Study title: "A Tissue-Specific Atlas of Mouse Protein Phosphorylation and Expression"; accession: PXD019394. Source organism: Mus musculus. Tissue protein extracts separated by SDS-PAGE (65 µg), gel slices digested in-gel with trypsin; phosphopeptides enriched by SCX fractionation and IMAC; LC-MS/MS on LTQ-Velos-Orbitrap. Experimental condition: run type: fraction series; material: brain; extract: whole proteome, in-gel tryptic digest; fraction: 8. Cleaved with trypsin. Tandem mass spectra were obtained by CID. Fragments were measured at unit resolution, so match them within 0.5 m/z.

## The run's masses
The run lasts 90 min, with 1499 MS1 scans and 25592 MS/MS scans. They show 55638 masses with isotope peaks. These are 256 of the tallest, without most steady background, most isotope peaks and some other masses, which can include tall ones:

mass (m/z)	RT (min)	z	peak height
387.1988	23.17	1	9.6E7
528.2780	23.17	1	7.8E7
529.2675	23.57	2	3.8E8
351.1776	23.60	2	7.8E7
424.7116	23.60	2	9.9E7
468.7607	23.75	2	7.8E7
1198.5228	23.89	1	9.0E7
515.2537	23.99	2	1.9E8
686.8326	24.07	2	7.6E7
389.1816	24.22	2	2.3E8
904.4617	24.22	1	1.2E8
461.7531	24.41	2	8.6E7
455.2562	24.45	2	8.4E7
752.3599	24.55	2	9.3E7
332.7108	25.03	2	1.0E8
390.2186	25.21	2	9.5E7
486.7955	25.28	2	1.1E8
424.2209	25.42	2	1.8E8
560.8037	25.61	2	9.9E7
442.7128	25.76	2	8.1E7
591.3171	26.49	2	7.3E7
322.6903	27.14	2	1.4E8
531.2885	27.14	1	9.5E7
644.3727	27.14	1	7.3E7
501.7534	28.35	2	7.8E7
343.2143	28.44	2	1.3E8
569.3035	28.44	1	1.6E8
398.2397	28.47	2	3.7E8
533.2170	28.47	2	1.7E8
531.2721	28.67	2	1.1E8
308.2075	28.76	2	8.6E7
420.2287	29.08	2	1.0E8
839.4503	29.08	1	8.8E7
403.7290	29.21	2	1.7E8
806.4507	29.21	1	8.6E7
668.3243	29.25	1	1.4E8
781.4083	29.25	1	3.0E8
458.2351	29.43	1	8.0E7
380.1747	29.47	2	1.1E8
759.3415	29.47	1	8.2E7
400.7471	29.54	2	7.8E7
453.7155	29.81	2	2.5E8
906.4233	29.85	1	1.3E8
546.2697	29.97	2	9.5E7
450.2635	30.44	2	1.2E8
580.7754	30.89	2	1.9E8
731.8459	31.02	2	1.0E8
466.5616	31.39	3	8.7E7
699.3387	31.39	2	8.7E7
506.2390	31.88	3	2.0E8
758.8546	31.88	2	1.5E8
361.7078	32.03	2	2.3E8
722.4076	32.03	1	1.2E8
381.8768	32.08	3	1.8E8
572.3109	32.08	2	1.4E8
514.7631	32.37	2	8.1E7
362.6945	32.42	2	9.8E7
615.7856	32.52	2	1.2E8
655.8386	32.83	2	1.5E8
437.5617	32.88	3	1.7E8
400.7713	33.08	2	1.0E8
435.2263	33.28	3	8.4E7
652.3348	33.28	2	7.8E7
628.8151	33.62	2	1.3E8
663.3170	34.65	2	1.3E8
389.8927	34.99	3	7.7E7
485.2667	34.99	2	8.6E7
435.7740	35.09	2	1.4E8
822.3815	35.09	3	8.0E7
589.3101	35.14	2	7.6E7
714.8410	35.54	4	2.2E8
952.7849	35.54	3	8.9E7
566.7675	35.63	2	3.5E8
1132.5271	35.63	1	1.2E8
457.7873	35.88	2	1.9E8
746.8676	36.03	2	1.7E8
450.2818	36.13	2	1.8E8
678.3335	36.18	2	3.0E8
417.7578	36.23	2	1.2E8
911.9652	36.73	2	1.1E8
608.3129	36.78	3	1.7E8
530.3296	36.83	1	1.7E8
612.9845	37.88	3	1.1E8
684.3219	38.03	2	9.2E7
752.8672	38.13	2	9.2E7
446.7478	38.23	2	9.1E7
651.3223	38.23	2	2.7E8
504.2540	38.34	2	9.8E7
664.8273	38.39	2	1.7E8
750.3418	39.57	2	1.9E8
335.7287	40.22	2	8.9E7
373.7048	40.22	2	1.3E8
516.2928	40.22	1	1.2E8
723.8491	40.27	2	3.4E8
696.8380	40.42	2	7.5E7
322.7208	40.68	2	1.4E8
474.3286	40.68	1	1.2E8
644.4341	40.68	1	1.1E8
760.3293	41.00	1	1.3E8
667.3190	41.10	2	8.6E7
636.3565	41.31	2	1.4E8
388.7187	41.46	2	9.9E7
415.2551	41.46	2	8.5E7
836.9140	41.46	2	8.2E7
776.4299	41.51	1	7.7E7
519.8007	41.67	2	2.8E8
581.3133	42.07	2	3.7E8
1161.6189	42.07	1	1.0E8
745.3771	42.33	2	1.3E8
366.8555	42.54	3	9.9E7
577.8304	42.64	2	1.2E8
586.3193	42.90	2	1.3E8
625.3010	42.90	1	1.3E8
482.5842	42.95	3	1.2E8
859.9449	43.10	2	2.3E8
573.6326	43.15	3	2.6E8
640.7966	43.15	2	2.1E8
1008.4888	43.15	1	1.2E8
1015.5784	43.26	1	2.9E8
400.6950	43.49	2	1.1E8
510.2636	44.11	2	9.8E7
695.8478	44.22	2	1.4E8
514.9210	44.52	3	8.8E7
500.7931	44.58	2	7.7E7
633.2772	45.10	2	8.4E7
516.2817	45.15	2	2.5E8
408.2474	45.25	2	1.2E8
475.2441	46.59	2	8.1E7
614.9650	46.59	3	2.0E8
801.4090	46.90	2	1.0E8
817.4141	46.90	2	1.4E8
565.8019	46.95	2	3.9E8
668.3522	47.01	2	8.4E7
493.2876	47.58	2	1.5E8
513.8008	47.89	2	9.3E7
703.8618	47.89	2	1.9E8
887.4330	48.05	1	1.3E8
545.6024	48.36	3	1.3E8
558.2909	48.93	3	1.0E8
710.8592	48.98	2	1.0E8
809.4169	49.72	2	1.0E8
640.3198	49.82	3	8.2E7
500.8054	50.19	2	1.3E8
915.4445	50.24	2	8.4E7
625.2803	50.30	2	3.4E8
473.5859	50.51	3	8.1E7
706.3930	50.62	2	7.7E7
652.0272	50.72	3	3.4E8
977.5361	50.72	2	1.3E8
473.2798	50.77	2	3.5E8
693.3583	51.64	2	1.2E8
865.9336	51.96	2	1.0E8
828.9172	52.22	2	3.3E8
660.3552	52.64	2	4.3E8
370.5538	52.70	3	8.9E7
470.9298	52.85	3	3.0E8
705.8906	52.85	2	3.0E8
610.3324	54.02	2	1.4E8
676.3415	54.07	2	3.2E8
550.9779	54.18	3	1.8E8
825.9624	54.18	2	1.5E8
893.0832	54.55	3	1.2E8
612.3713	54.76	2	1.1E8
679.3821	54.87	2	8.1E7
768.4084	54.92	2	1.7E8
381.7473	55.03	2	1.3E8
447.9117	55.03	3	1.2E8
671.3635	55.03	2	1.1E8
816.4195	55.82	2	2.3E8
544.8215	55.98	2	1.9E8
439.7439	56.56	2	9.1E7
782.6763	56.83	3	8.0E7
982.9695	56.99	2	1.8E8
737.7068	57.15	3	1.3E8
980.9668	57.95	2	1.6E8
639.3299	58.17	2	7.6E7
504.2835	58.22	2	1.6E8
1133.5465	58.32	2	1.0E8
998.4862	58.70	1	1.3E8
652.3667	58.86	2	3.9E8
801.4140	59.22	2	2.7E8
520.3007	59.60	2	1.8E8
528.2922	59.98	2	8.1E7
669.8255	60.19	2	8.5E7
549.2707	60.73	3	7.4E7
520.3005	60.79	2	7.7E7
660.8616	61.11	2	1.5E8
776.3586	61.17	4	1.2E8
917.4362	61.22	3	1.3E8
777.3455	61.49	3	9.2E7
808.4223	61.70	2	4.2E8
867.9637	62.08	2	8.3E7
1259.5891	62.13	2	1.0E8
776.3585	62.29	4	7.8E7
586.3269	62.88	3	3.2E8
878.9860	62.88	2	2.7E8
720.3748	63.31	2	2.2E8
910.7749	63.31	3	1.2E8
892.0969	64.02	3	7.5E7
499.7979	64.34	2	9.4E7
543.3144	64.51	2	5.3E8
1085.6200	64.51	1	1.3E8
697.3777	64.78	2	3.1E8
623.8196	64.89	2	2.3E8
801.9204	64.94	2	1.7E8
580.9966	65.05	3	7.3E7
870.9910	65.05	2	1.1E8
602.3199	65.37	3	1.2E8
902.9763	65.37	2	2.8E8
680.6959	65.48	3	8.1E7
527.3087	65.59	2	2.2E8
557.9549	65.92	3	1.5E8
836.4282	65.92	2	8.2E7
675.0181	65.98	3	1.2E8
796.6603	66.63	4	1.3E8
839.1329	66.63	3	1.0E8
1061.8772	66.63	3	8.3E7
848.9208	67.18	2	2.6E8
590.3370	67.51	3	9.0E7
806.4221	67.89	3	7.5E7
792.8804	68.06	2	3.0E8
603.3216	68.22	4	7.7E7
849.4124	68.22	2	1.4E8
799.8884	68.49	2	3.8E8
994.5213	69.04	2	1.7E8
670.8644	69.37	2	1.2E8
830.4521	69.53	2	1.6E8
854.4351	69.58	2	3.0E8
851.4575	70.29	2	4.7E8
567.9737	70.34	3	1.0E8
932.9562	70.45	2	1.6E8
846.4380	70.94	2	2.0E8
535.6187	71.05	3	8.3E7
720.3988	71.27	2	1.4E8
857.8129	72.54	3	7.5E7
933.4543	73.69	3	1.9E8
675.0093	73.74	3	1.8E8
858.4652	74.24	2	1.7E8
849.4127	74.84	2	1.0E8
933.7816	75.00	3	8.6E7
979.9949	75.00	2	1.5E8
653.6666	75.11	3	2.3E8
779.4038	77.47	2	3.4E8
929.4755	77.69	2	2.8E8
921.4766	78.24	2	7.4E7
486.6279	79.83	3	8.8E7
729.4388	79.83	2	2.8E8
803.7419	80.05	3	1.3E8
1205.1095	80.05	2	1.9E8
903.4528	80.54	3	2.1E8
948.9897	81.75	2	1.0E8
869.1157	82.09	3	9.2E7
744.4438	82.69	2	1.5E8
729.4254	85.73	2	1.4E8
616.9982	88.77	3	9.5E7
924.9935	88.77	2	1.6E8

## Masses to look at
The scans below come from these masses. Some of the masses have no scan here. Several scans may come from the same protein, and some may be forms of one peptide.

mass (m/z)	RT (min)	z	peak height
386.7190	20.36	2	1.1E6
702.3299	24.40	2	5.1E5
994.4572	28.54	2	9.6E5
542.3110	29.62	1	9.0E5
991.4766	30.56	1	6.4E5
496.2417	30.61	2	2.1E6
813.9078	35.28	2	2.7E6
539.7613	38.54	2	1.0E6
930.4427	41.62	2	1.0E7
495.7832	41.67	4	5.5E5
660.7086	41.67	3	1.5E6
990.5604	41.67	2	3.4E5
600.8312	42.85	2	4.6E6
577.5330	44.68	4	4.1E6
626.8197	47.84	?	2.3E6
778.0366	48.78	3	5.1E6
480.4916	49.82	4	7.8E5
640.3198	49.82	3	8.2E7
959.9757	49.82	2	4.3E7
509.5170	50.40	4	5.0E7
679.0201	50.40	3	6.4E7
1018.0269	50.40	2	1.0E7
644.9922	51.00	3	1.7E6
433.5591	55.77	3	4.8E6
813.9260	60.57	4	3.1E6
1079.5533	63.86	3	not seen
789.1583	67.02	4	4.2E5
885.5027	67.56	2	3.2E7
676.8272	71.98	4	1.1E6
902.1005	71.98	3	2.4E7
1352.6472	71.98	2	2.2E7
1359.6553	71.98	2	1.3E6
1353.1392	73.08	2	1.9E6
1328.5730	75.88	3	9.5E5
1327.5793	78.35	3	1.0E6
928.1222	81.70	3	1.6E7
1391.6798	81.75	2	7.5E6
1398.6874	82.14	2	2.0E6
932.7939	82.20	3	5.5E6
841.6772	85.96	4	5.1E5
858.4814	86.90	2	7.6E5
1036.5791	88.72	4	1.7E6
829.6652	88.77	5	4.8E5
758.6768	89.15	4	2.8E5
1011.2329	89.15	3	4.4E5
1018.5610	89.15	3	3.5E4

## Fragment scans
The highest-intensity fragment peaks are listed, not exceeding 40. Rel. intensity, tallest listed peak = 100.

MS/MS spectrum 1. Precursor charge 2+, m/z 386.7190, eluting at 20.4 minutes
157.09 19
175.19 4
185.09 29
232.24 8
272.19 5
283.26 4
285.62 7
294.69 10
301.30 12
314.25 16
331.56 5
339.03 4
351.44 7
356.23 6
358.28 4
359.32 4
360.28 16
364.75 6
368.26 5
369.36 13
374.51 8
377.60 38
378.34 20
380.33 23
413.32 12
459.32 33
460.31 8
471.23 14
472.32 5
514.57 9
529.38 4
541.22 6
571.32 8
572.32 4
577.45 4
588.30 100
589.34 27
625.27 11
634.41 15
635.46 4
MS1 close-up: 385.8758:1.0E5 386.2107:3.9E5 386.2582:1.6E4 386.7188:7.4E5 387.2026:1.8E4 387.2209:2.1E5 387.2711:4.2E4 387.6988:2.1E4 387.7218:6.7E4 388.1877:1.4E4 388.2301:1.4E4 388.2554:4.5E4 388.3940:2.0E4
Possible identities:
#1 ALEVQGR 99%
Explained peaks: 157.09: y1-H2O or a2, 175.19: y1, 185.09: b2, 232.24: y2, 294.69: y5^2+, 314.25: b3, 351.44: y6^2+, 360.28: y3, 377.60: precursor-H2O^2+, 413.32: b4, 459.32: y4, 460.31: y4 M+1, 541.22: b5, 571.32: y5-NH3, 572.32: y5-NH3 M+1, 588.30: y5, 589.34: y5 M+1

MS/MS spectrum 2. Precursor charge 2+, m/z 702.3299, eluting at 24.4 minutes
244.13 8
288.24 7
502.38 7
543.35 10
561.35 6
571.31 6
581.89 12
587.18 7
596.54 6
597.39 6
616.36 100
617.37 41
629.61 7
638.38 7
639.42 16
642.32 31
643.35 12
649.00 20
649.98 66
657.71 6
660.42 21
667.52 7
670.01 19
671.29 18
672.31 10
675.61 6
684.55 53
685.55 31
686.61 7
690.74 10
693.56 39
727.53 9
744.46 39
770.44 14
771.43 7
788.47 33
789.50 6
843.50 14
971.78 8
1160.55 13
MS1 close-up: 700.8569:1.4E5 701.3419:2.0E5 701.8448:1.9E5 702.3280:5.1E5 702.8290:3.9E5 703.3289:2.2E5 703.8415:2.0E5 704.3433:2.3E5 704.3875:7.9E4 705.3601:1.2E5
Possible identities:
#1 ESSEQVQPTC[Propionamide]PK 40%
#2 other 60%
Explained peaks: 244.13: y2, 502.38: y4-NH3, 543.35: b5-H2O, 561.35: b5, 616.36: y5, 617.37: y5 M+1, 642.32: b6-H2O, 660.42: b6, 693.56: precursor-H2O^2+, 744.46: y6, 770.44: b7-H2O, 788.47: b7, 789.50: b7 M+1, 843.50: y7, 1160.55: b10

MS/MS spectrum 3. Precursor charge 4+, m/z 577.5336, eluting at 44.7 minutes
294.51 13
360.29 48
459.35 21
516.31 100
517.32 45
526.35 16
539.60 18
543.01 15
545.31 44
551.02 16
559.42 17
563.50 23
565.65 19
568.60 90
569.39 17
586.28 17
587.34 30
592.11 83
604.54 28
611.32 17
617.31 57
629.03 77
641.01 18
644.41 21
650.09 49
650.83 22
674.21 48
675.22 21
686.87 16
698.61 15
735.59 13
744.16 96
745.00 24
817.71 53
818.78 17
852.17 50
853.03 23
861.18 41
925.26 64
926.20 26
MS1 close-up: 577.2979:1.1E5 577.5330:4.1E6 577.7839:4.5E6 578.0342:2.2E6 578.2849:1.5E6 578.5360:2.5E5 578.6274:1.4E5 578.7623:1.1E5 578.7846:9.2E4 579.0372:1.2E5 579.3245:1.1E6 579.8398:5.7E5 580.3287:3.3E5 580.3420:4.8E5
Possible identities:
#1 RLTGFHETSNIN[Deamidated]DFSAGVANR 25%
#2 RLTGFHETSN[Deamidated]INDFSAGVANR 10%
#3 other 65%
Explained peaks for the first candidate: 360.29: y3, 459.35: y4, 516.31: y5, 517.32: y5 M+1, 526.35: y10^2+, 545.31: b14^3+, 563.50: b10-H2O^2+, 587.34: y6, 617.31: b17^3+, 629.03: b11^2+, 650.09: b18^3+, 674.21: y7, 675.22: y7 M+1, 744.16: b13^2+, 817.71: b14^2+, 861.18: b15^2+, 925.26: b17^2+

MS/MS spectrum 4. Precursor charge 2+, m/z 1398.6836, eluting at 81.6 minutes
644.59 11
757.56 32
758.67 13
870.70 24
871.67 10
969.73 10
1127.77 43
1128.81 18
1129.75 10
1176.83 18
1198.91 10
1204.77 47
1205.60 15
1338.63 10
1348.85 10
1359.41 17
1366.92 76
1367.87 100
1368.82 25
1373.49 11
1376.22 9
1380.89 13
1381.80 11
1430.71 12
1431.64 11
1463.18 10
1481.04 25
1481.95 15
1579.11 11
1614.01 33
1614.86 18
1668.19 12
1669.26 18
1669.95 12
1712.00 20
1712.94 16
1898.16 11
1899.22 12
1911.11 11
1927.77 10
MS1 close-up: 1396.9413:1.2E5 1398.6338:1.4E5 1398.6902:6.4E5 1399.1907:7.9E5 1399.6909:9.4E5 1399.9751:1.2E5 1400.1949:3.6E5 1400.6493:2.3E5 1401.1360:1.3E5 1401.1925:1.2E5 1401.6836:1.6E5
Possible identities:
#1 D[Methyl]C[Carbamidomethyl]VGPEVENAC[Carbamidomethyl]ANPAAGTVILLENLR 25%
#2 DC[Carbamidomethyl]VGPEVE[Methyl]NAC[Carbamidomethyl]ANPAAGTVILLENLR 5%
#3 DC[Carbamidomethyl]VGPE[Methyl]VENAC[Carbamidomethyl]ANPAAGTVILLENLR 5%
#4 other 65%
Explained peaks for the first candidate: 644.59: y5, 757.56: y6, 758.67: y6 M+1, 870.70: y7, 871.67: y7 M+1, 969.73: y8, 1127.77: y10, 1128.81: y10 M+1, 1198.91: y11, 1204.77: y23^2+, 1348.85: y13-H2O, 1366.92: y13, 1430.71: b13, 1431.64: b13 M+1, 1481.04: y14, 1481.95: y14 M+1, 1669.95: b16, 1712.00: y16, 1712.94: y16 M+1

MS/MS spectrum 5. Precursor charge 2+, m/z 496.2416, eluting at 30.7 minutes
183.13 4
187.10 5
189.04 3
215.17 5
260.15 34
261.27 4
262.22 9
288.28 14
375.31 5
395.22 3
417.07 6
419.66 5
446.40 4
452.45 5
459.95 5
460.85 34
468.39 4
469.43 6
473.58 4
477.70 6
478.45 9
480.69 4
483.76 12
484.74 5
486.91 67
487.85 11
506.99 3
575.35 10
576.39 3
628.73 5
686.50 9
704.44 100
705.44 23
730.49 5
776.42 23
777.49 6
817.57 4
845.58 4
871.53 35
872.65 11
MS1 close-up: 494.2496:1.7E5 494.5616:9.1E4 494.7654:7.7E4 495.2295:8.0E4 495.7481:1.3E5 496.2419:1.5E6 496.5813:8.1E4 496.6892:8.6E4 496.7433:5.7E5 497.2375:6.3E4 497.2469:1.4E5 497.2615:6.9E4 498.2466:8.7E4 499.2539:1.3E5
Possible identities:
#1 C[Propionamide]IEEAIDK 90%
Explained peaks: 260.15: a2, 262.22: y2, 288.28: b2 or y5^2+, 375.31: y3, 446.40: y4, 486.91: precursor-H2O^2+, 575.35: y5, 576.39: y5 M+1, 686.50: y6-H2O, 704.44: y6, 705.44: y6 M+1, 730.49: b6, 817.57: y7, 845.58: b7

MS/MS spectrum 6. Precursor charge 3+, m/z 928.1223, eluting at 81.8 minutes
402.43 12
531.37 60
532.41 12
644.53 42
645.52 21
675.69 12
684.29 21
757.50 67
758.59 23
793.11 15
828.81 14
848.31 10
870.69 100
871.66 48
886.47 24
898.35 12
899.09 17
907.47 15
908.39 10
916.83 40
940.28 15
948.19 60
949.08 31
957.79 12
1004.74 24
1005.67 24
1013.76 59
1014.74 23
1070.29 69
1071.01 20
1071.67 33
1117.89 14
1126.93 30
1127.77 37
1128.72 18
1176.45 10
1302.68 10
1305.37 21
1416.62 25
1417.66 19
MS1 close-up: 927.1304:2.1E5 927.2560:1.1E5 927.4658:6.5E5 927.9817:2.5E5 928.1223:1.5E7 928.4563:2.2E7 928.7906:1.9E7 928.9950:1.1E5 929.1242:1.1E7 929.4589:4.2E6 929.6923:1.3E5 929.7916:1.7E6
Possible identities:
#1 DC[Carbamidomethyl]VGPEVENAC[Carbamidomethyl]ANPAAGTVILLENLR 90%
Explained peaks: 402.43: y3, 531.37: y4, 532.41: y4 M+1, 644.53: y5, 645.52: y5 M+1, 684.29: y13^2+, 793.11: b15^2+, 828.81: b16^2+, 870.69: y7, 871.66: y7 M+1, 886.47: b8, 907.47: b18^2+, 940.28: y18-H2O^2+, 948.19: b19-H2O^2+, 1004.74: b20-H2O^2+ or y19-H2O^2+, 1013.76: y19^2+ or b20^2+, 1070.29: b21^2+, 1071.67: b10, 1117.89: b22-H2O^2+, 1126.93: b22^2+, 1127.77: y10, 1128.72: y10 M+1, 1176.45: y22^2+, 1302.68: b12, 1416.62: b13, 1417.66: b13 M+1

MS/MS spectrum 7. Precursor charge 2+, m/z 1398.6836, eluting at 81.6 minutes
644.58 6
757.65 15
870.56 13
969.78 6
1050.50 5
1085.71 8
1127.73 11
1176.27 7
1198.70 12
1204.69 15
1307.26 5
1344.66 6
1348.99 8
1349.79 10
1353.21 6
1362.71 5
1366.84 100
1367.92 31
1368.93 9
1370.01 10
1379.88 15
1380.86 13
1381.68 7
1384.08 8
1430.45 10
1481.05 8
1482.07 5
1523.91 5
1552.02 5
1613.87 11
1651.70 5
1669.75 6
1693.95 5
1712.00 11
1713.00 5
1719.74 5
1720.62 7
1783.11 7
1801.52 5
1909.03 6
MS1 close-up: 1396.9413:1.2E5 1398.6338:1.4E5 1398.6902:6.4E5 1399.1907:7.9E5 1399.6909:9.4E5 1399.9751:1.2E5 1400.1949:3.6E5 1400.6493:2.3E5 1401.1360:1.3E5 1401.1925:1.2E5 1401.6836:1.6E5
Possible identities: no peptide assigned

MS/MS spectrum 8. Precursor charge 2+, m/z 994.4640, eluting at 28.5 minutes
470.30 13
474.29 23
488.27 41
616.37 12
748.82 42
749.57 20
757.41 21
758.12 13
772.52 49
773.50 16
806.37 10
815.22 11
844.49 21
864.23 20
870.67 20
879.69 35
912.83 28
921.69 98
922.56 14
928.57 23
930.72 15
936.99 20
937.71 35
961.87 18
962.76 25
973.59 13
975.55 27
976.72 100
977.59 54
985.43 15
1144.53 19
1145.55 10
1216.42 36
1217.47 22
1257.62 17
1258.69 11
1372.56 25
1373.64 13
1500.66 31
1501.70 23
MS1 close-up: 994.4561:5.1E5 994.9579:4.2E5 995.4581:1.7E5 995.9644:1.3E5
Possible identities:
#1 N[Deamidated]DEDQKIEQDGVKPEDK 75%
#2 NDEDQ[Deamidated]KIEQDGVKPEDK 20%
Explained peaks for the first candidate: 470.30: y4-H2O, 488.27: y4, 616.37: y5, 757.41: y13^2+, 772.52: y7, 773.50: y7 M+1, 815.22: y14^2+, 844.49: b7, 879.69: y15^2+, 921.69: b16^2+, 936.99: y16^2+, 973.59: b8, 985.43: precursor-H2O^2+, 1144.53: y10, 1145.55: y10 M+1, 1216.42: b10, 1217.47: b10 M+1, 1257.62: y11, 1258.69: y11 M+1, 1372.56: b12, 1373.64: b12 M+1, 1500.66: b13, 1501.70: b13 M+1

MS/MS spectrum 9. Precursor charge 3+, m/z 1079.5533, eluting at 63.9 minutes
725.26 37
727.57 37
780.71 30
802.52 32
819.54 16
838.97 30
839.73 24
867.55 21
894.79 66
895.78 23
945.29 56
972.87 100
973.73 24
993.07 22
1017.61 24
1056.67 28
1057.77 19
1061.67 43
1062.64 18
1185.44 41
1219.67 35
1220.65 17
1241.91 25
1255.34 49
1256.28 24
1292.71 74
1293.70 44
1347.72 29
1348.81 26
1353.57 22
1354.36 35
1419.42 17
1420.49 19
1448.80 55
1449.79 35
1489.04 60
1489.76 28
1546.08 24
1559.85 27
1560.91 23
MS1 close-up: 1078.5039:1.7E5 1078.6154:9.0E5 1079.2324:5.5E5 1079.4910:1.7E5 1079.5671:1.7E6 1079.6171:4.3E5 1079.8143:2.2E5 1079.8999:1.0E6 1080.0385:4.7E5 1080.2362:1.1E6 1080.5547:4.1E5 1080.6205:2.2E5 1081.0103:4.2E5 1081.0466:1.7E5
Possible identities: not identified

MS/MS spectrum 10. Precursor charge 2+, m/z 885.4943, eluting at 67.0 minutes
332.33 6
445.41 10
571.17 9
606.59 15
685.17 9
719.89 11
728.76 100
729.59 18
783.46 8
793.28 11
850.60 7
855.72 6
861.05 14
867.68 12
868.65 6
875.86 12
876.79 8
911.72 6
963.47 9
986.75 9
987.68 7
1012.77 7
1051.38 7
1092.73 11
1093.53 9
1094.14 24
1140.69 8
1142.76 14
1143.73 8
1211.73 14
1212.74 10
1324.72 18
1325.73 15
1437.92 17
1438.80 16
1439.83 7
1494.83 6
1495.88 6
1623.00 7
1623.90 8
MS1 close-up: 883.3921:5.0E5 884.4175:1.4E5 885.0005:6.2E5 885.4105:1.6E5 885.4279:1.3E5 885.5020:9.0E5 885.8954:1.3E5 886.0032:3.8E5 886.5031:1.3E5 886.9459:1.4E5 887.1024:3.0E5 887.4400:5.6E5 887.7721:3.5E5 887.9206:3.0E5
Possible identities: unassigned

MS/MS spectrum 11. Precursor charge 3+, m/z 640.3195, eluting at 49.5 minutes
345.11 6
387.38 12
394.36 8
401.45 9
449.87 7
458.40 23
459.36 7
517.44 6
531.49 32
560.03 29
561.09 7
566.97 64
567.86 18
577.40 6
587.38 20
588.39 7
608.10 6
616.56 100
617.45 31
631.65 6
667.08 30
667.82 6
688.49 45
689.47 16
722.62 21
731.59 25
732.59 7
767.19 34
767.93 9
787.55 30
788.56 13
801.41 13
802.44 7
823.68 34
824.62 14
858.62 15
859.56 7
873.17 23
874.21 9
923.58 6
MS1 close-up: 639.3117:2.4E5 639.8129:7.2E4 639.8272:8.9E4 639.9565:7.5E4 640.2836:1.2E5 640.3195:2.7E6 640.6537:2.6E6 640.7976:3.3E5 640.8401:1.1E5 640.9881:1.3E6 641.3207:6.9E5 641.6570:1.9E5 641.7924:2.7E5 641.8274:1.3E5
Possible identities:
#1 RPSANC[Carbamidomethyl]DPYAVTEAIVR 99%
Explained peaks: 387.38: y3, 394.36: y7^2+ or b4-H2O, 401.45: b7^2+, 449.87: b8^2+, 458.40: y4, 459.36: y4 M+1, 531.49: b9^2+, 560.03: y10^2+, 566.97: b10^2+, 587.38: y5, 588.39: y5 M+1, 616.56: b11^2+, 667.08: b12^2+, 688.49: y6, 689.47: y6 M+1, 722.62: b13-H2O^2+, 731.59: b13^2+, 767.19: b14^2+, 787.55: y7, 788.56: y7 M+1, 801.41: b7, 802.44: b7 M+1, 823.68: b15^2+, 858.62: y8, 859.56: y8 M+1, 873.17: b16^2+ or y16-H2O^2+

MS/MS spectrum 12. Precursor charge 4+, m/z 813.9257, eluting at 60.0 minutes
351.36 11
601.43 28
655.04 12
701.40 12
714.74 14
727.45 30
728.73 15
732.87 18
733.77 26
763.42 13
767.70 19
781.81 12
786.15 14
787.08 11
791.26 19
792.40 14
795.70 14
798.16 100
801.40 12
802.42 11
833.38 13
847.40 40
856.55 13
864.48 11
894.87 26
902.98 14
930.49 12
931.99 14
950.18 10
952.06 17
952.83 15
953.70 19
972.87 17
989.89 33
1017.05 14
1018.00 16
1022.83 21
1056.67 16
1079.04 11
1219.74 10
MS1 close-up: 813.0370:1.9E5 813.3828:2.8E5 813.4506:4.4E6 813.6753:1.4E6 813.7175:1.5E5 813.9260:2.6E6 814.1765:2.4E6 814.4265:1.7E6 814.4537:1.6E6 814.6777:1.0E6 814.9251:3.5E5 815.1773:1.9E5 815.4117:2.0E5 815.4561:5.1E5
Possible identities:
#1 SVVLM[Oxidation]SHLGRPDGVPMPDKYSLEPVAAELK at M+1 85%
#2 other 15%
Explained peaks: 655.04: b12^2+, 727.45: y7, 732.87: b14^2+ or b20^3+, 781.81: b15^2+, 847.40: b16^2+, 856.55: y8, 902.98: y25^3+, 952.06: y26^3+, 972.87: y18^2+, 989.89: y27^3+, 1017.05: b19^2+, 1022.83: y28^3+, 1056.67: y10, 1079.04: y20^2+, 1219.74: y11

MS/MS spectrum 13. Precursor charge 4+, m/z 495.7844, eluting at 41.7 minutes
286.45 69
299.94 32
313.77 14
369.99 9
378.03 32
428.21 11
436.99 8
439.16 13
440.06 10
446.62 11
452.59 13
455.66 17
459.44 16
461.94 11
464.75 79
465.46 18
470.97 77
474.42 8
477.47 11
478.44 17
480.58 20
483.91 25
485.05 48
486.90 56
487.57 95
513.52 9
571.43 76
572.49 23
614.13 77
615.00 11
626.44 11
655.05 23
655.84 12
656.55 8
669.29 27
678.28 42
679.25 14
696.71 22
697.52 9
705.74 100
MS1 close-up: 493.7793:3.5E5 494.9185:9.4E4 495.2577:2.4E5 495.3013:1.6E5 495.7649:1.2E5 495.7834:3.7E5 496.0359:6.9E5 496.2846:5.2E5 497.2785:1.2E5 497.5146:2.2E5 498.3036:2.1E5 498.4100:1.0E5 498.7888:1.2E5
Possible identities:
#1 LRNELQTDKPITPLVDK 90%
Explained peaks: 286.45: y5^2+, 313.77: b5^2+, 378.03: b6^2+, 428.21: b7^2+, 470.97: b12^3+, 474.42: y4, 571.43: y5, 572.49: y5 M+1, 614.13: y11^2+, 626.44: b5, 655.05: b11^2+, 678.28: y12^2+, 705.74: b12^2+

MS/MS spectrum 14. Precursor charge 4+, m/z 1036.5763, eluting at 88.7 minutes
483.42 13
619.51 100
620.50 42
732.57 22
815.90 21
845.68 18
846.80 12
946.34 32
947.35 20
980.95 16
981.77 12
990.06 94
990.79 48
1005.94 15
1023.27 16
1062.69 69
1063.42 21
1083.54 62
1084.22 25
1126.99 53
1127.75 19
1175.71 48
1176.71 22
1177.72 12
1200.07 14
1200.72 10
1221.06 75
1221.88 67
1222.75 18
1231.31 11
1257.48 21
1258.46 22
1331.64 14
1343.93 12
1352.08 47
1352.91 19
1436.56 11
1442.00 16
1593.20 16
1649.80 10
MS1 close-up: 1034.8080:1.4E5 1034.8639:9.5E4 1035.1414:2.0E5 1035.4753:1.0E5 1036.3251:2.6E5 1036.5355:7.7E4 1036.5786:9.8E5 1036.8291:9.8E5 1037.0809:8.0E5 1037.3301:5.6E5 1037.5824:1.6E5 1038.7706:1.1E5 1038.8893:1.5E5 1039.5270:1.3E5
Possible identities:
#1 LGAQLPN[Deamidated]DRPLPPLFNFSPGELSIQPSLNAILIPPHLR 25%
#2 LGAQLPNDRPLPPLFN[Deamidated]FSPGELSIQPSLNAILIPPHLR 20%
#3 LGAQLPNDRPLPPLFNFSPGELSIQPSLN[Deamidated]AILIPPHLR 15%
#4 LGAQLPNDRPLPPLFNFSPGELSIQ[Deamidated]PSLNAILIPPHLR 5%
#5 other 35%
Explained peaks for the first candidate: 483.42: b5, 619.51: y5, 620.50: y5 M+1, 732.57: y6, 845.68: y7, 846.80: y7 M+1, 990.06: y27^3+ or b18^2+, 1083.54: y20^2+, 1126.99: y21^2+, 1200.07: y22^2+, 1221.06: y33^3+, 1257.48: y23^2+, 1343.93: y12, 1352.08: b25^2+, 1649.80: b31^2+

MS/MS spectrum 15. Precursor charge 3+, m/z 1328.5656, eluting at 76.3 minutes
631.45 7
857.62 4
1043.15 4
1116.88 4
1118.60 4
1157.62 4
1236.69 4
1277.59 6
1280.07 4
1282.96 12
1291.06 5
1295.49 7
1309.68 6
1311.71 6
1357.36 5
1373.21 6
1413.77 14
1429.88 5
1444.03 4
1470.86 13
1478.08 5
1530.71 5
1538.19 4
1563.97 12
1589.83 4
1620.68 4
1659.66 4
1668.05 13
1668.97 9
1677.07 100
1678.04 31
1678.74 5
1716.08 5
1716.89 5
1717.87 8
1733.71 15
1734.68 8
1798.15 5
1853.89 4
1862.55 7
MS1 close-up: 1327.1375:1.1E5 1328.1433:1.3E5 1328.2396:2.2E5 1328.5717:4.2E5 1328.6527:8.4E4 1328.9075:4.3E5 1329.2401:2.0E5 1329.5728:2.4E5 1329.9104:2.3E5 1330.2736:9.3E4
Possible identities:
#1 C[Carbamidomethyl]VEELPEWNFDGSSTFQSEGSN[Deamidated]SDM[Oxidation]YLHPVAMFR 15%
#2 C[Carbamidomethyl]VEELPEWN[Deamidated]FDGSSTFQSEGSNSDM[Oxidation]YLHPVAMFR 15%
#3 C[Carbamidomethyl]VEELPEWNFDGSSTFQ[Deamidated]SEGSNSDM[Oxidation]YLHPVAMFR 10%
#4 other 60%
Explained peaks for the first candidate: 631.45: b5, 1116.88: y19^2+, 1118.60: y29^3+, 1157.62: b9, 1282.96: y23^2+, 1413.77: y25^2+, 1470.86: y26^2+, 1563.97: y27^2+ or b27^2+, 1677.07: y29^2+, 1733.71: y30^2+ or b15-H2O, 1798.15: y31^2+

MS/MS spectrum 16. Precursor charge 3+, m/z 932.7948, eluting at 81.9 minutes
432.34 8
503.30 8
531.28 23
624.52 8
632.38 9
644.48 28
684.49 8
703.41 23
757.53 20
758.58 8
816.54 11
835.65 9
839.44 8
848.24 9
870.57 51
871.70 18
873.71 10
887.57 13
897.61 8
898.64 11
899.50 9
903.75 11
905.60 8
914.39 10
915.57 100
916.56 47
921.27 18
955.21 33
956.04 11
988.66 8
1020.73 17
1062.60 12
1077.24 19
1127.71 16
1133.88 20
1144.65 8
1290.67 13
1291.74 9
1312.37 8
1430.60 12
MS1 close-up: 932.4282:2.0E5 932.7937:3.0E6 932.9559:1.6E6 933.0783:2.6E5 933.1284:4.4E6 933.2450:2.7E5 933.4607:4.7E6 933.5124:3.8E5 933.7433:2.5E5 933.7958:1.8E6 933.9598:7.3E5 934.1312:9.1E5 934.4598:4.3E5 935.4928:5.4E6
Possible identities:
#1 DC[Carbamidomethyl]VGPEVENAC[Propionamide]ANPAAGTVILLENLR 35%
#2 other 65%
Explained peaks: 432.34: b4, 531.28: y4, 644.48: y5, 757.53: y6, 758.58: y6 M+1, 835.65: b16^2+, 870.57: y7, 871.70: y7 M+1, 905.60: b18-H2O^2+, 914.39: b18^2+, 955.21: b19-H2O^2+, 1020.73: y19^2+ or b20^2+, 1077.24: b21^2+, 1127.71: y10, 1133.88: b22^2+, 1430.60: b13

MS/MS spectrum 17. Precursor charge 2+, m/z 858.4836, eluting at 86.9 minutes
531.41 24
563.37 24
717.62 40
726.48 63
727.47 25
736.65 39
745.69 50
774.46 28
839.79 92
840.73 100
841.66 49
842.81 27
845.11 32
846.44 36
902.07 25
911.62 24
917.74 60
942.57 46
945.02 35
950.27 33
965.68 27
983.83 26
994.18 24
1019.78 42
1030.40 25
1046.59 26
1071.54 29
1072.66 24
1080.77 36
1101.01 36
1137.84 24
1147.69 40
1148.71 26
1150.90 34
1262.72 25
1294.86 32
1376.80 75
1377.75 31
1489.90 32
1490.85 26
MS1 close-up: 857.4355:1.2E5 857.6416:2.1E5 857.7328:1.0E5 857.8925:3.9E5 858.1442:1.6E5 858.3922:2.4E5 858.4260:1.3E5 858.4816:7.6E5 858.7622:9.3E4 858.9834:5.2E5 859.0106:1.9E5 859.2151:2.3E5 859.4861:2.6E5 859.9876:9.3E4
Possible identities:
#1 ILINDTESLWALLSK 99%
Explained peaks: 531.41: y5, 717.62: y6, 745.69: y13^2+, 917.74: y8, 1046.59: y9, 1147.69: y10, 1148.71: y10 M+1, 1262.72: y11, 1376.80: y12, 1377.75: y12 M+1, 1489.90: y13, 1490.85: y13 M+1

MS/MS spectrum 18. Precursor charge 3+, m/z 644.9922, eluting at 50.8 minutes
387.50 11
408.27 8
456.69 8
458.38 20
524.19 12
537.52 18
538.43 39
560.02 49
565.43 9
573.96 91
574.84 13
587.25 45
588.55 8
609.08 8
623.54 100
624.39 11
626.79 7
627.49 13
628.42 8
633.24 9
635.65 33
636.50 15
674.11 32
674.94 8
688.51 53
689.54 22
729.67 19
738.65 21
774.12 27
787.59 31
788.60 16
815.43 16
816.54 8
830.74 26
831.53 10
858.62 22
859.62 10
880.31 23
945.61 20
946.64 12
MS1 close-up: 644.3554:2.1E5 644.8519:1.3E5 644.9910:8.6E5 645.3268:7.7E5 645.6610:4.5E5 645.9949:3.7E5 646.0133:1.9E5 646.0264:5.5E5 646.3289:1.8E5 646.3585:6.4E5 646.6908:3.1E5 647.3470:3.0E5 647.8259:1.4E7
Possible identities: unidentified

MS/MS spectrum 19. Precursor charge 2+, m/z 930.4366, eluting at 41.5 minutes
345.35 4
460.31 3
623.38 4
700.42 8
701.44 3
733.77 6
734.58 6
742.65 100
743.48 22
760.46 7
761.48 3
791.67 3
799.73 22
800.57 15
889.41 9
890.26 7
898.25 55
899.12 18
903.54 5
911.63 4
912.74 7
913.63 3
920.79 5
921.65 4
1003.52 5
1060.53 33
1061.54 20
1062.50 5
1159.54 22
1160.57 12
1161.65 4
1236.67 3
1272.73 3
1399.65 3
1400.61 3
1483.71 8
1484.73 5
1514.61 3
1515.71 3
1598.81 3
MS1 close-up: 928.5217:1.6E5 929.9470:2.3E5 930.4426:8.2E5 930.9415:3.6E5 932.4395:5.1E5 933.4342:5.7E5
Possible identities:
#1 IM[Oxidation]DPNIVGNEHYDVAR at M+1 75%
#2 other 25%
Explained peaks: 345.35: y3, 460.31: y4, 623.38: y5, 700.42: b6, 701.44: b6 M+1, 742.65: y13^2+, 760.46: y6, 761.48: y6 M+1, 799.73: y14^2+, 889.41: y7, 1003.52: y8, 1060.53: y9, 1061.54: y9 M+1, 1159.54: y10, 1160.57: y10 M+1, 1236.67: b11, 1272.73: y11, 1399.65: b12, 1400.61: b12 M+1, 1483.71: y13, 1484.73: y13 M+1, 1514.61: b13, 1598.81: y14

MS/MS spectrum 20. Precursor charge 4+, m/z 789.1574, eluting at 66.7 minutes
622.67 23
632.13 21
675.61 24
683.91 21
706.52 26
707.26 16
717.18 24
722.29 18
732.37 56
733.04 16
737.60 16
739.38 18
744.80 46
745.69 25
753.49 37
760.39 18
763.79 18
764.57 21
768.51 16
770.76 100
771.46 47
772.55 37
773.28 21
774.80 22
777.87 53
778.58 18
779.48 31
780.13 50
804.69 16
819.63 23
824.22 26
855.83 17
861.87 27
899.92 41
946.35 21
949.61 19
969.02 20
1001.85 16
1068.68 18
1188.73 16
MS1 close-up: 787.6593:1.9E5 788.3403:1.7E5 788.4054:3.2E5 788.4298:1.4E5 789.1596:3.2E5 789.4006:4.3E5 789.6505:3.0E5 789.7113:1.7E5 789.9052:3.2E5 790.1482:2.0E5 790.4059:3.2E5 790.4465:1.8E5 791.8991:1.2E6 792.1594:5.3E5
Possible identities:
#1 AILIERQIDVDTVFEVEDENMILASYK 60%
#2 other 40%
Explained peaks: 706.52: y12^2+, 770.76: y13^2+, 1001.85: y17^2+, 1068.68: y9

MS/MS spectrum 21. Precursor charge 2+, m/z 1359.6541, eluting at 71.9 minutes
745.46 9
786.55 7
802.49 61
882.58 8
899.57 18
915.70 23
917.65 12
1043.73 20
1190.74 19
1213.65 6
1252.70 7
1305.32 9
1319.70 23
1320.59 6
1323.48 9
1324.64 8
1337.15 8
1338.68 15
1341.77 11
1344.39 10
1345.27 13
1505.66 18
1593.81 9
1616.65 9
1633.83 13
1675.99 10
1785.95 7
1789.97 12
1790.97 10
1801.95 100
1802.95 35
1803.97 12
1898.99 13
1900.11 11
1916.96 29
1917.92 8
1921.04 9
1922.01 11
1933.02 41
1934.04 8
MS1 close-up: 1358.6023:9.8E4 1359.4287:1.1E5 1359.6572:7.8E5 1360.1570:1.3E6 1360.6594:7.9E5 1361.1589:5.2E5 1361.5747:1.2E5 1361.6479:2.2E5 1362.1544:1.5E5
Possible identities:
#1 ITGTNAEVMPAQWEFQIGPC[Carbamidomethyl]E[Methyl]GIR 35%
#2 other 65%
Explained peaks: 745.46: y6, 786.55: b8, 802.49: y7, 899.57: b9-H2O, 915.70: y8, 917.65: b9, 1043.73: y9, 1190.74: y10, 1213.65: b12, 1252.70: y22^2+, 1319.70: y11, 1320.59: y11 M+1, 1505.66: y12, 1633.83: y13, 1675.99: b15, 1785.95: b16-H2O, 1801.95: y15, 1802.95: y15 M+1, 1898.99: b17-H2O, 1900.11: b17-H2O M+1, 1916.96: b17, 1917.92: b17 M+1, 1933.02: y16, 1934.04: y16 M+1

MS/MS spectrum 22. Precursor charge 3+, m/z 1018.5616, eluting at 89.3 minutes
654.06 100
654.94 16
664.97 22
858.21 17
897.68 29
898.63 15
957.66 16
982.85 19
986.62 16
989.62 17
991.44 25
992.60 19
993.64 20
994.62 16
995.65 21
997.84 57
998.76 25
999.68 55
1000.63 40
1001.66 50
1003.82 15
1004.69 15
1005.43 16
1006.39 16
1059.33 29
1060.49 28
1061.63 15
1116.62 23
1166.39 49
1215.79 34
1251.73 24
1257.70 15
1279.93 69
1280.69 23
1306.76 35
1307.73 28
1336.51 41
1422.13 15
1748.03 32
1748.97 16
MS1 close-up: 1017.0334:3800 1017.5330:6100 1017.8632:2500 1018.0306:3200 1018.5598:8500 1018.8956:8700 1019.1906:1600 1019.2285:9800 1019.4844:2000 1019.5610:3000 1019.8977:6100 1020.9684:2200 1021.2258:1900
Possible identities:
#1 IVAVIGAVVDVQFDEGLPPILNALEVQGR plus a sodium ion in place of a proton (+21.982 Da), site not determined 40%
#2 other 60%
Explained peaks: 654.06: y12^2+, 999.68: y9, 1000.63: y9 M+1, 1059.33: y19^2+, 1116.62: y20^2+, 1166.39: y21^2+, 1215.79: y22^2+, 1279.93: y24^2+, 1306.76: y12, 1307.73: y12 M+1, 1336.51: y25^2+, 1748.03: b17, 1748.97: b17 M+1

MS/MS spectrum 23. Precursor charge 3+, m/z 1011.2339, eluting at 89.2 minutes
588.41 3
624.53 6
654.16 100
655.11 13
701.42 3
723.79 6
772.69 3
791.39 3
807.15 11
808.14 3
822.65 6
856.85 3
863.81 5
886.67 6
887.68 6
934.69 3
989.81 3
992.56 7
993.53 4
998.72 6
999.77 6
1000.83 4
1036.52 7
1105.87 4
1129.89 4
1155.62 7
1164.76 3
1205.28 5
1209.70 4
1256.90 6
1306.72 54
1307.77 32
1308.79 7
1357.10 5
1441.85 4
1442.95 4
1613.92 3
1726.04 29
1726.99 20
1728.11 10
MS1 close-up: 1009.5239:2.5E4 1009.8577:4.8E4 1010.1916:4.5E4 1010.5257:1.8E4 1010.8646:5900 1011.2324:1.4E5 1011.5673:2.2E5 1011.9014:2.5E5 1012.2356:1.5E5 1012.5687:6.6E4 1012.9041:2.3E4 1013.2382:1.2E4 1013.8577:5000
Possible identities:
#1 IVAVIGAVVDVQFDEGLPPILNALEVQGR 90%
Explained peaks: 588.41: y5, 624.53: b7, 654.16: y12^2+, 701.42: y6, 772.69: y7, 807.15: b16^2+, 822.65: b9, 863.81: b17^2+, 886.67: y8, 934.69: y17^2+, 989.81: y18-H2O^2+, 998.72: y18^2+, 999.77: y9, 1000.83: y9 M+1, 1105.87: y20^2+, 1164.76: b12, 1209.70: y11, 1306.72: y12, 1307.77: y12 M+1, 1726.04: b17, 1726.99: b17 M+1

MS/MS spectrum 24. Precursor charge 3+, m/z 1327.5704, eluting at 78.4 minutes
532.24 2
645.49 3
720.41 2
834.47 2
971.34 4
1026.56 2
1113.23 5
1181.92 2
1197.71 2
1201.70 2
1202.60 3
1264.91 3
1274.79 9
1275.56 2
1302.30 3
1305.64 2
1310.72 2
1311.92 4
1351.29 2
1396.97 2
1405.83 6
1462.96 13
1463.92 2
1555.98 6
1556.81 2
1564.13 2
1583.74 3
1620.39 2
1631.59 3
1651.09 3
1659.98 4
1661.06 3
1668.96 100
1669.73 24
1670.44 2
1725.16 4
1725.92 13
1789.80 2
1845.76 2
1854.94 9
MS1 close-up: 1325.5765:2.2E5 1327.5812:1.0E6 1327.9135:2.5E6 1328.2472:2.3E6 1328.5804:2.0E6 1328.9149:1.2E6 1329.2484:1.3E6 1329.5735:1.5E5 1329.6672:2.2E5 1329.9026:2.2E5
Possible identities:
#1 C[Propionamide]VEELPEWNFDGSSTFQSEGSNSDMYLHPVAMFR 40%
#2 other 60%
Explained peaks: 532.24: b4, 645.49: b5, 971.34: y17^2+, 1113.23: y29^3+, 1202.60: y21^2+, 1264.91: y10, 1274.79: y23^2+, 1396.97: y25-H2O^2+, 1462.96: y26^2+, 1555.98: y27^2+, 1631.59: b28^2+, 1651.09: y14-NH3, 1659.98: y29-H2O^2+, 1668.96: y29^2+, 1725.16: y15

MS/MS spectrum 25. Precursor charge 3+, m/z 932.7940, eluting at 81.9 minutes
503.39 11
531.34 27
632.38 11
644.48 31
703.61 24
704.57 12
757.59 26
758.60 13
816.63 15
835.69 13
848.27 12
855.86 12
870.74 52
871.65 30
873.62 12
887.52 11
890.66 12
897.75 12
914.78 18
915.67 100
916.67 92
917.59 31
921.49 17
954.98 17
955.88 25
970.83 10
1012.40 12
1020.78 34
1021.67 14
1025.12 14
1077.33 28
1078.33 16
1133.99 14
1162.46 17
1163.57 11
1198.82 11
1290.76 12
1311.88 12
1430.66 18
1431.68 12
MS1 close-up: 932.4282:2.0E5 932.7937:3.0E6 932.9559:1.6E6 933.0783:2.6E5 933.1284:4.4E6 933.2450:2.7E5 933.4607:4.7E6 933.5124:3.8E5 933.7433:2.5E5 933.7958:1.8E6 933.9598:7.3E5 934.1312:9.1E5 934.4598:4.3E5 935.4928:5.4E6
Possible identities:
#1 DC[Carbamidomethyl]VGPEVENAC[Propionamide]ANPAAGTVILLENLR 35%
#2 other 65%
Explained peaks: 531.34: y4, 644.48: y5, 757.59: y6, 758.60: y6 M+1, 835.69: b16^2+, 870.74: y7, 871.65: y7 M+1, 914.78: b18^2+, 954.98: b19-H2O^2+, 1020.78: y19^2+ or b20^2+, 1077.33: b21^2+, 1133.99: b22^2+, 1198.82: y11, 1311.88: b25^2+, 1430.66: b13, 1431.68: b13 M+1

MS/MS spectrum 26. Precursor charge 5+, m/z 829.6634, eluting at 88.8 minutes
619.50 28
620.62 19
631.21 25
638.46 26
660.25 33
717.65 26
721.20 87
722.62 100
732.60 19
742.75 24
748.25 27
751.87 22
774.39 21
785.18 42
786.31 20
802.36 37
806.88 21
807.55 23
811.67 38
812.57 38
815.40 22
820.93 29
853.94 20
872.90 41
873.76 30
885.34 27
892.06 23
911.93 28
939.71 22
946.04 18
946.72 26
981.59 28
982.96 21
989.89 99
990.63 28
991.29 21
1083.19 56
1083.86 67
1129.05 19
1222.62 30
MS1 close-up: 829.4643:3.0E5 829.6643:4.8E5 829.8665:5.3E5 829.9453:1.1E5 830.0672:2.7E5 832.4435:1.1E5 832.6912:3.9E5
Possible identities:
#1 LGAQLPNDRPLPPLFN[Deamidated]FSPGELSIQPSLNAILIPPHLR at M+1 20%
#2 LGAQLPNDRPLPPLFNFSPGELSIQPSLNAILIPPHLR at M+2 20%
#3 LGAQLPN[Deamidated]DRPLPPLFNFSPGELSIQPSLNAILIPPHLR at M+1 10%
#4 LGAQLPNDRPLPPLFNFSPGELSIQPSLN[Deamidated]AILIPPHLR at M+1 5%
#5 other 45%
Explained peaks for the first candidate: 619.50: y5, 721.20: y13^2+, 722.62: y20^3+, 732.60: y6, 785.18: y14^2+, 815.40: b15^2+, 872.90: b16^2+, 946.72: b17^2+, 1083.19: y20^2+

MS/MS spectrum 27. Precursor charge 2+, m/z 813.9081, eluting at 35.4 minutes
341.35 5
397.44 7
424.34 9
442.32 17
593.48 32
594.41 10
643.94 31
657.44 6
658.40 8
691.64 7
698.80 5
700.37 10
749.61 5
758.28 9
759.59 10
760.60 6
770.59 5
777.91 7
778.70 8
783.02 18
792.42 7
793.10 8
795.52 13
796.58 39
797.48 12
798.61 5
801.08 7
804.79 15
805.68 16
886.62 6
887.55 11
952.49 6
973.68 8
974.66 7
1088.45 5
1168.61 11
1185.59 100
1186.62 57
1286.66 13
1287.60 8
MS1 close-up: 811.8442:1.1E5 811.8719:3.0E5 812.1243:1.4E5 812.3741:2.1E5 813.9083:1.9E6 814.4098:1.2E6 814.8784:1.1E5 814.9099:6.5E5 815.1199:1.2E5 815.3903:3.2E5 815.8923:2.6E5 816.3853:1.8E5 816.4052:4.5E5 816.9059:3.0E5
Possible identities:
#1 LNITPN[Deamidated]SGATGNNAGPK 40%
#2 LNITPNSGATGNN[Deamidated]AGPK 25%
#3 LNITPNSGATGN[Deamidated]NAGPK 25%
Explained peaks for the first candidate: 341.35: b3, 424.34: b4-H2O, 442.32: b4, 593.48: y13^2+, 643.94: y14^2+, 657.44: y7, 700.37: y15^2+, 758.28: y8, 804.79: precursor-H2O^2+, 886.62: y10, 952.49: b10-H2O, 1088.45: y12, 1168.61: y13-NH3, 1185.59: y13, 1186.62: y13 M+1, 1286.66: y14, 1287.60: y14 M+1

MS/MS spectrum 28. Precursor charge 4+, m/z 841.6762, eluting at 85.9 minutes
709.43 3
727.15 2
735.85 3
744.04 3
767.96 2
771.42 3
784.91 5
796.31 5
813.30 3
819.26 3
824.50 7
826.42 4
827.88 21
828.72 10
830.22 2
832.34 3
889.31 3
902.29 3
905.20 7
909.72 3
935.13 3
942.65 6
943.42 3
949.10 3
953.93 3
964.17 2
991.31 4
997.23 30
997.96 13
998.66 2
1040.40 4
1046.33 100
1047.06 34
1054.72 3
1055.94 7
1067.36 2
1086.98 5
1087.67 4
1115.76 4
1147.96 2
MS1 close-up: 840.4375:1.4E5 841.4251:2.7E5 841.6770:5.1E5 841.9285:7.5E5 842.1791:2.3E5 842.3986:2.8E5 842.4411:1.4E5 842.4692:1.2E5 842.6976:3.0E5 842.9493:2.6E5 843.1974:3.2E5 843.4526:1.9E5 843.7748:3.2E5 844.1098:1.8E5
Possible identities:
#1 NLFYLPHGLSIDTDGNYWVTDVALHQVFK at M+1 40%
#2 N[Deamidated]LFYLPHGLSIDTDGNYWVTDVALHQVFK 10%
#3 NLFYLPHGLSIDTDGN[Deamidated]YWVTDVALHQVFK 5%
#4 other 45%
Explained peaks for the first candidate: 771.42: y6, 997.23: y17^2+

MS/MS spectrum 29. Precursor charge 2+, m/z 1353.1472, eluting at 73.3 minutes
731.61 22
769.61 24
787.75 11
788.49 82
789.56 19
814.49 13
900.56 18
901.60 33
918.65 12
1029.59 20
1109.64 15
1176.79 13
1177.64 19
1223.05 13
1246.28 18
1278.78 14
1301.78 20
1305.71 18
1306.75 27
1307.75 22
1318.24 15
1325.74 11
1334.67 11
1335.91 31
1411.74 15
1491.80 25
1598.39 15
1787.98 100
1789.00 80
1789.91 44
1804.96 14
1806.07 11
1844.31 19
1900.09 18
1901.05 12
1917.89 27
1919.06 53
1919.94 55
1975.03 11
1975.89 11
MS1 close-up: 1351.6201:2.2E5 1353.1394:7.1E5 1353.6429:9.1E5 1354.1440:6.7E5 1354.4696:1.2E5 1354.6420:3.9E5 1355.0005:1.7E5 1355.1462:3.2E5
Possible identities:
#1 ITGTN[Deamidated]AEVMPAQWEFQIGPC[Carbamidomethyl]EGIR 80%
#2 other 20%
Explained peaks: 731.61: y6, 769.61: b8-H2O, 788.49: y7, 789.56: y7 M+1, 900.56: b9-H2O, 901.60: y8, 918.65: b9, 1029.59: y9, 1109.64: y19^2+, 1176.79: y10, 1246.28: y22^2+, 1305.71: y11, 1491.80: y12, 1787.98: y15, 1789.00: y15 M+1, 1804.96: b16, 1806.07: b16 M+1, 1900.09: b17-H2O, 1901.05: b17-H2O M+1, 1917.89: b17, 1919.06: y16, 1919.94: y16 M+1, 1975.03: b18, 1975.89: b18 M+1

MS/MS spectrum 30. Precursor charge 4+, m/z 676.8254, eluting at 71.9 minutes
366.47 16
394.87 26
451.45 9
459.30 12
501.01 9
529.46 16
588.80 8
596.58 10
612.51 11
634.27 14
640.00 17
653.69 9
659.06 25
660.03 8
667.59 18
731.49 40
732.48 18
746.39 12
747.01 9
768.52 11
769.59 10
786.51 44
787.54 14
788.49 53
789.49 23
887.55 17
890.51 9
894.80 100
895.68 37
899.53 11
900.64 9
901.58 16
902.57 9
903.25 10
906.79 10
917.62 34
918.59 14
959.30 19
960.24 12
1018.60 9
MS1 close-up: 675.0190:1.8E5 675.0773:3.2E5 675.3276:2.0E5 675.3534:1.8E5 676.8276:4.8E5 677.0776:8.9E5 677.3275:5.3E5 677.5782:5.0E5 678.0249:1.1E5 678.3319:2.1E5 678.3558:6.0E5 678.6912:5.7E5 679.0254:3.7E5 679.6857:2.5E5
Possible identities:
#1 ITGTNAEVMPAQWEFQIGPC[Carbamidomethyl]EGIR 90%
Explained peaks: 366.47: y6^2+, 394.87: y7^2+, 451.45: y8^2+, 634.27: y5, 731.49: y6, 732.48: y6 M+1, 746.39: y12^2+, 768.52: b8-H2O, 786.51: b8, 787.54: b8 M+1, 788.49: y7, 789.49: y7 M+1, 894.80: y15^2+, 899.53: b9-H2O, 901.58: y8, 917.62: b9, 918.59: b9 M+1, 959.30: b17^2+

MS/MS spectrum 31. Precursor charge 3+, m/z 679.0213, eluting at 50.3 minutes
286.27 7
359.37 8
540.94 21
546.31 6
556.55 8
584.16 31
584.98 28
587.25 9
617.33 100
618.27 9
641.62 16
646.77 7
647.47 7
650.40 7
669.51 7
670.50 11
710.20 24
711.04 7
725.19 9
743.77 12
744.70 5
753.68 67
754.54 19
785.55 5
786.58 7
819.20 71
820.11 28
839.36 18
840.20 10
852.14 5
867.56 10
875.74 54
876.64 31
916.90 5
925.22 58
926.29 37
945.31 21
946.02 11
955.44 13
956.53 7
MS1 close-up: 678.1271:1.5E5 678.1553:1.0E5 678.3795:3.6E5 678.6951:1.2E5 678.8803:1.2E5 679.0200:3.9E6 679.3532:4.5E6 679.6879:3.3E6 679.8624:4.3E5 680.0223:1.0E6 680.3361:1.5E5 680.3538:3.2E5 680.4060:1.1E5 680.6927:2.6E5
Possible identities:
#1 SVVLMSHLGRPDGVPMPDK 99%
Explained peaks: 286.27: b3, 359.37: y3, 540.94: b10^2+, 546.31: y15^3+, 556.55: y10^2+, 584.16: y16^3+, 587.25: y5, 617.33: b6, 618.27: b6 M+1, 641.62: y12^2+, 646.77: b12^2+, 669.51: y6-NH3, 710.20: y13^2+, 725.19: b14^2+, 753.68: y14^2+, 819.20: y15^2+, 839.36: b16^2+, 867.56: b8, 875.74: y16^2+, 925.22: y17^2+, 945.31: b18^2+, 955.44: y9, 956.53: y9 M+1

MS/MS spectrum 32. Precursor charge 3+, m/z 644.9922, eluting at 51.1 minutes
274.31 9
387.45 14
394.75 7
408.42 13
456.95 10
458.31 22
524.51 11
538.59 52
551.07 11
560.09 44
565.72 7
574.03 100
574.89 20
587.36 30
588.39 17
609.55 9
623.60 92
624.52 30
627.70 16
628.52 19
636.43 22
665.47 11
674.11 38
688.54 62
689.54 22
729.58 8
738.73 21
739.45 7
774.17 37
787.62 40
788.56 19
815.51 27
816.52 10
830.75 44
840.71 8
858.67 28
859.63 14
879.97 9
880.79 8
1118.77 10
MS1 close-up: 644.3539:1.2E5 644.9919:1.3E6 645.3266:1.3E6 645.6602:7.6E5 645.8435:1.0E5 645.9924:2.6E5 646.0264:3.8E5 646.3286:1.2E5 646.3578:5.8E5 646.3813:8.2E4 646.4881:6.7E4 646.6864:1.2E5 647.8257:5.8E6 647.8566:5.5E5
Possible identities: unidentified

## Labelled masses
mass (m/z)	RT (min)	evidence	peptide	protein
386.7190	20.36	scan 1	ALEVQGR	Atp5f1b
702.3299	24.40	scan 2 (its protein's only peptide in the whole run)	ESSEQVQPTC[Propionamide]PK (only a guess)	Tspan2, if the peptide is right (rests on one peptide)
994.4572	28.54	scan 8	N[Deamidated]DEDQKIEQDGVKPEDK (site uncertain)	Gap43
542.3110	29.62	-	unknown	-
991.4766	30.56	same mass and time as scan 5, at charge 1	C[Propionamide]IEEAIDK	Glul
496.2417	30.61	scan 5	C[Propionamide]IEEAIDK	Glul
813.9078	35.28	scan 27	LNITPN[Deamidated]SGATGNNAGPK (site uncertain)	Ndrg1
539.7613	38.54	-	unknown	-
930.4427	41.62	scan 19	IM[Oxidation]DPNIVGNEHYDVAR at M+1 (uncertain)	Atp5f1b, if the peptide is right
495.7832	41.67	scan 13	LRNELQTDKPITPLVDK	Armt1
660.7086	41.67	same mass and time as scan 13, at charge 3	LRNELQTDKPITPLVDK	Armt1
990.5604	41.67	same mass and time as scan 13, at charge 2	LRNELQTDKPITPLVDK	Armt1
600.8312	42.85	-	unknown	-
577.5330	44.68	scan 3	RLTGFHETSNIN[Deamidated]DFSAGVANR (only a guess)	Glul, if the peptide is right
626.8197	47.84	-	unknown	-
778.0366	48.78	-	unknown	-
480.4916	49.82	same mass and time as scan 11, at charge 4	RPSANC[Carbamidomethyl]DPYAVTEAIVR	Glul
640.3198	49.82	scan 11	RPSANC[Carbamidomethyl]DPYAVTEAIVR	Glul
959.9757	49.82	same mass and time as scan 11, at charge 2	RPSANC[Carbamidomethyl]DPYAVTEAIVR	Glul
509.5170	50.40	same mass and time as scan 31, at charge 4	SVVLMSHLGRPDGVPMPDK	Pgk1
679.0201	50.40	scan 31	SVVLMSHLGRPDGVPMPDK	Pgk1
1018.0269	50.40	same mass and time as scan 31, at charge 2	SVVLMSHLGRPDGVPMPDK	Pgk1
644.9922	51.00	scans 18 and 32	unknown	-
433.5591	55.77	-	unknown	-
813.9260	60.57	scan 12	SVVLM[Oxidation]SHLGRPDGVPMPDKYSLEPVAAELK at M+1	Pgk1
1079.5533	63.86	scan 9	unknown	-
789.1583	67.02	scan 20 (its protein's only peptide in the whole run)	AILIERQIDVDTVFEVEDENMILASYK (uncertain)	Asb4, if the peptide is right (rests on one peptide)
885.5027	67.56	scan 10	unknown	-
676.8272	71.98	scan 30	ITGTNAEVMPAQWEFQIGPC[Carbamidomethyl]EGIR	Glul
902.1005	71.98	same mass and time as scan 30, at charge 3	ITGTNAEVMPAQWEFQIGPC[Carbamidomethyl]EGIR	Glul
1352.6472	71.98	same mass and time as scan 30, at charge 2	ITGTNAEVMPAQWEFQIGPC[Carbamidomethyl]EGIR	Glul
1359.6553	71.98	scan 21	ITGTNAEVMPAQWEFQIGPC[Carbamidomethyl]E[Methyl]GIR (only a guess)	Glul, if the peptide is right
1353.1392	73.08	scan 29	ITGTN[Deamidated]AEVMPAQWEFQIGPC[Carbamidomethyl]EGIR (uncertain)	Glul, if the peptide is right
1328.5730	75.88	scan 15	C[Carbamidomethyl]VEELPEWNFDGSSTFQSEGSN[Deamidated]SDM[Oxidation]YLHPVAMFR (only a guess)	Glul, if the peptide is right
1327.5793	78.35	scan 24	C[Propionamide]VEELPEWNFDGSSTFQSEGSNSDMYLHPVAMFR (only a guess)	Glul, if the peptide is right
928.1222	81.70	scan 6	DC[Carbamidomethyl]VGPEVENAC[Carbamidomethyl]ANPAAGTVILLENLR	Pgk1
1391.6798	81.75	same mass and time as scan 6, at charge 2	DC[Carbamidomethyl]VGPEVENAC[Carbamidomethyl]ANPAAGTVILLENLR	Pgk1
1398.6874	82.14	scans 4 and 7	D[Methyl]C[Carbamidomethyl]VGPEVENAC[Carbamidomethyl]ANPAAGTVILLENLR (only a guess)	Pgk1, if the peptide is right
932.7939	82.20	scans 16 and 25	DC[Carbamidomethyl]VGPEVENAC[Propionamide]ANPAAGTVILLENLR (only a guess)	Pgk1, if the peptide is right
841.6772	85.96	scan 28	NLFYLPHGLSIDTDGNYWVTDVALHQVFK at M+1 (only a guess)	Pam, if the peptide is right
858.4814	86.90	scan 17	ILINDTESLWALLSK	Armt1
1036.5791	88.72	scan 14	LGAQLPN[Deamidated]DRPLPPLFNFSPGELSIQPSLNAILIPPHLR (only a guess)	Gsk3a, if the peptide is right
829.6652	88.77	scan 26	LGAQLPNDRPLPPLFN[Deamidated]FSPGELSIQPSLNAILIPPHLR at M+1 (only a guess)	Gsk3a, if the peptide is right
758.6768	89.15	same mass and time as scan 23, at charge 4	IVAVIGAVVDVQFDEGLPPILNALEVQGR	Atp5f1b
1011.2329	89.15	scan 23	IVAVIGAVVDVQFDEGLPPILNALEVQGR	Atp5f1b
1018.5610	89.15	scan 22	IVAVIGAVVDVQFDEGLPPILNALEVQGR with a sodium ion in place of a proton (+21.982 Da); the site is not settled (only a guess)	Atp5f1b, if the peptide is right

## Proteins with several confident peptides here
- Scans 1 and 23: 2 peptides of ATP synthase F(1) complex catalytic subunit beta, mitochondrial (Atp5f1b, P56480). These scans cover residues 63-91 of its 529 residues. Scans 19 and 22 may belong here too.
- Scans 5, 11 and 30: 3 peptides of Glutamine synthetase (Glul, P15105). These scans cover residues 190-213, 269-276 and 341-357 of its 373 residues. Scans 3, 15, 21, 24 and 29 may belong here too.
- Scans 6, 12 and 31: 3 peptides of Phosphoglycerate kinase 1 (Pgk1, P09411). These scans cover residues 57-86 and 98-123 of its 417 residues. Scans 4, 16 and 25 may belong here too.
- Scans 13 and 17: 2 peptides of Damage-control phosphatase ARMT1 (Armt1, A6H630). These scans cover residues 65-81 and 220-234 of its 439 residues.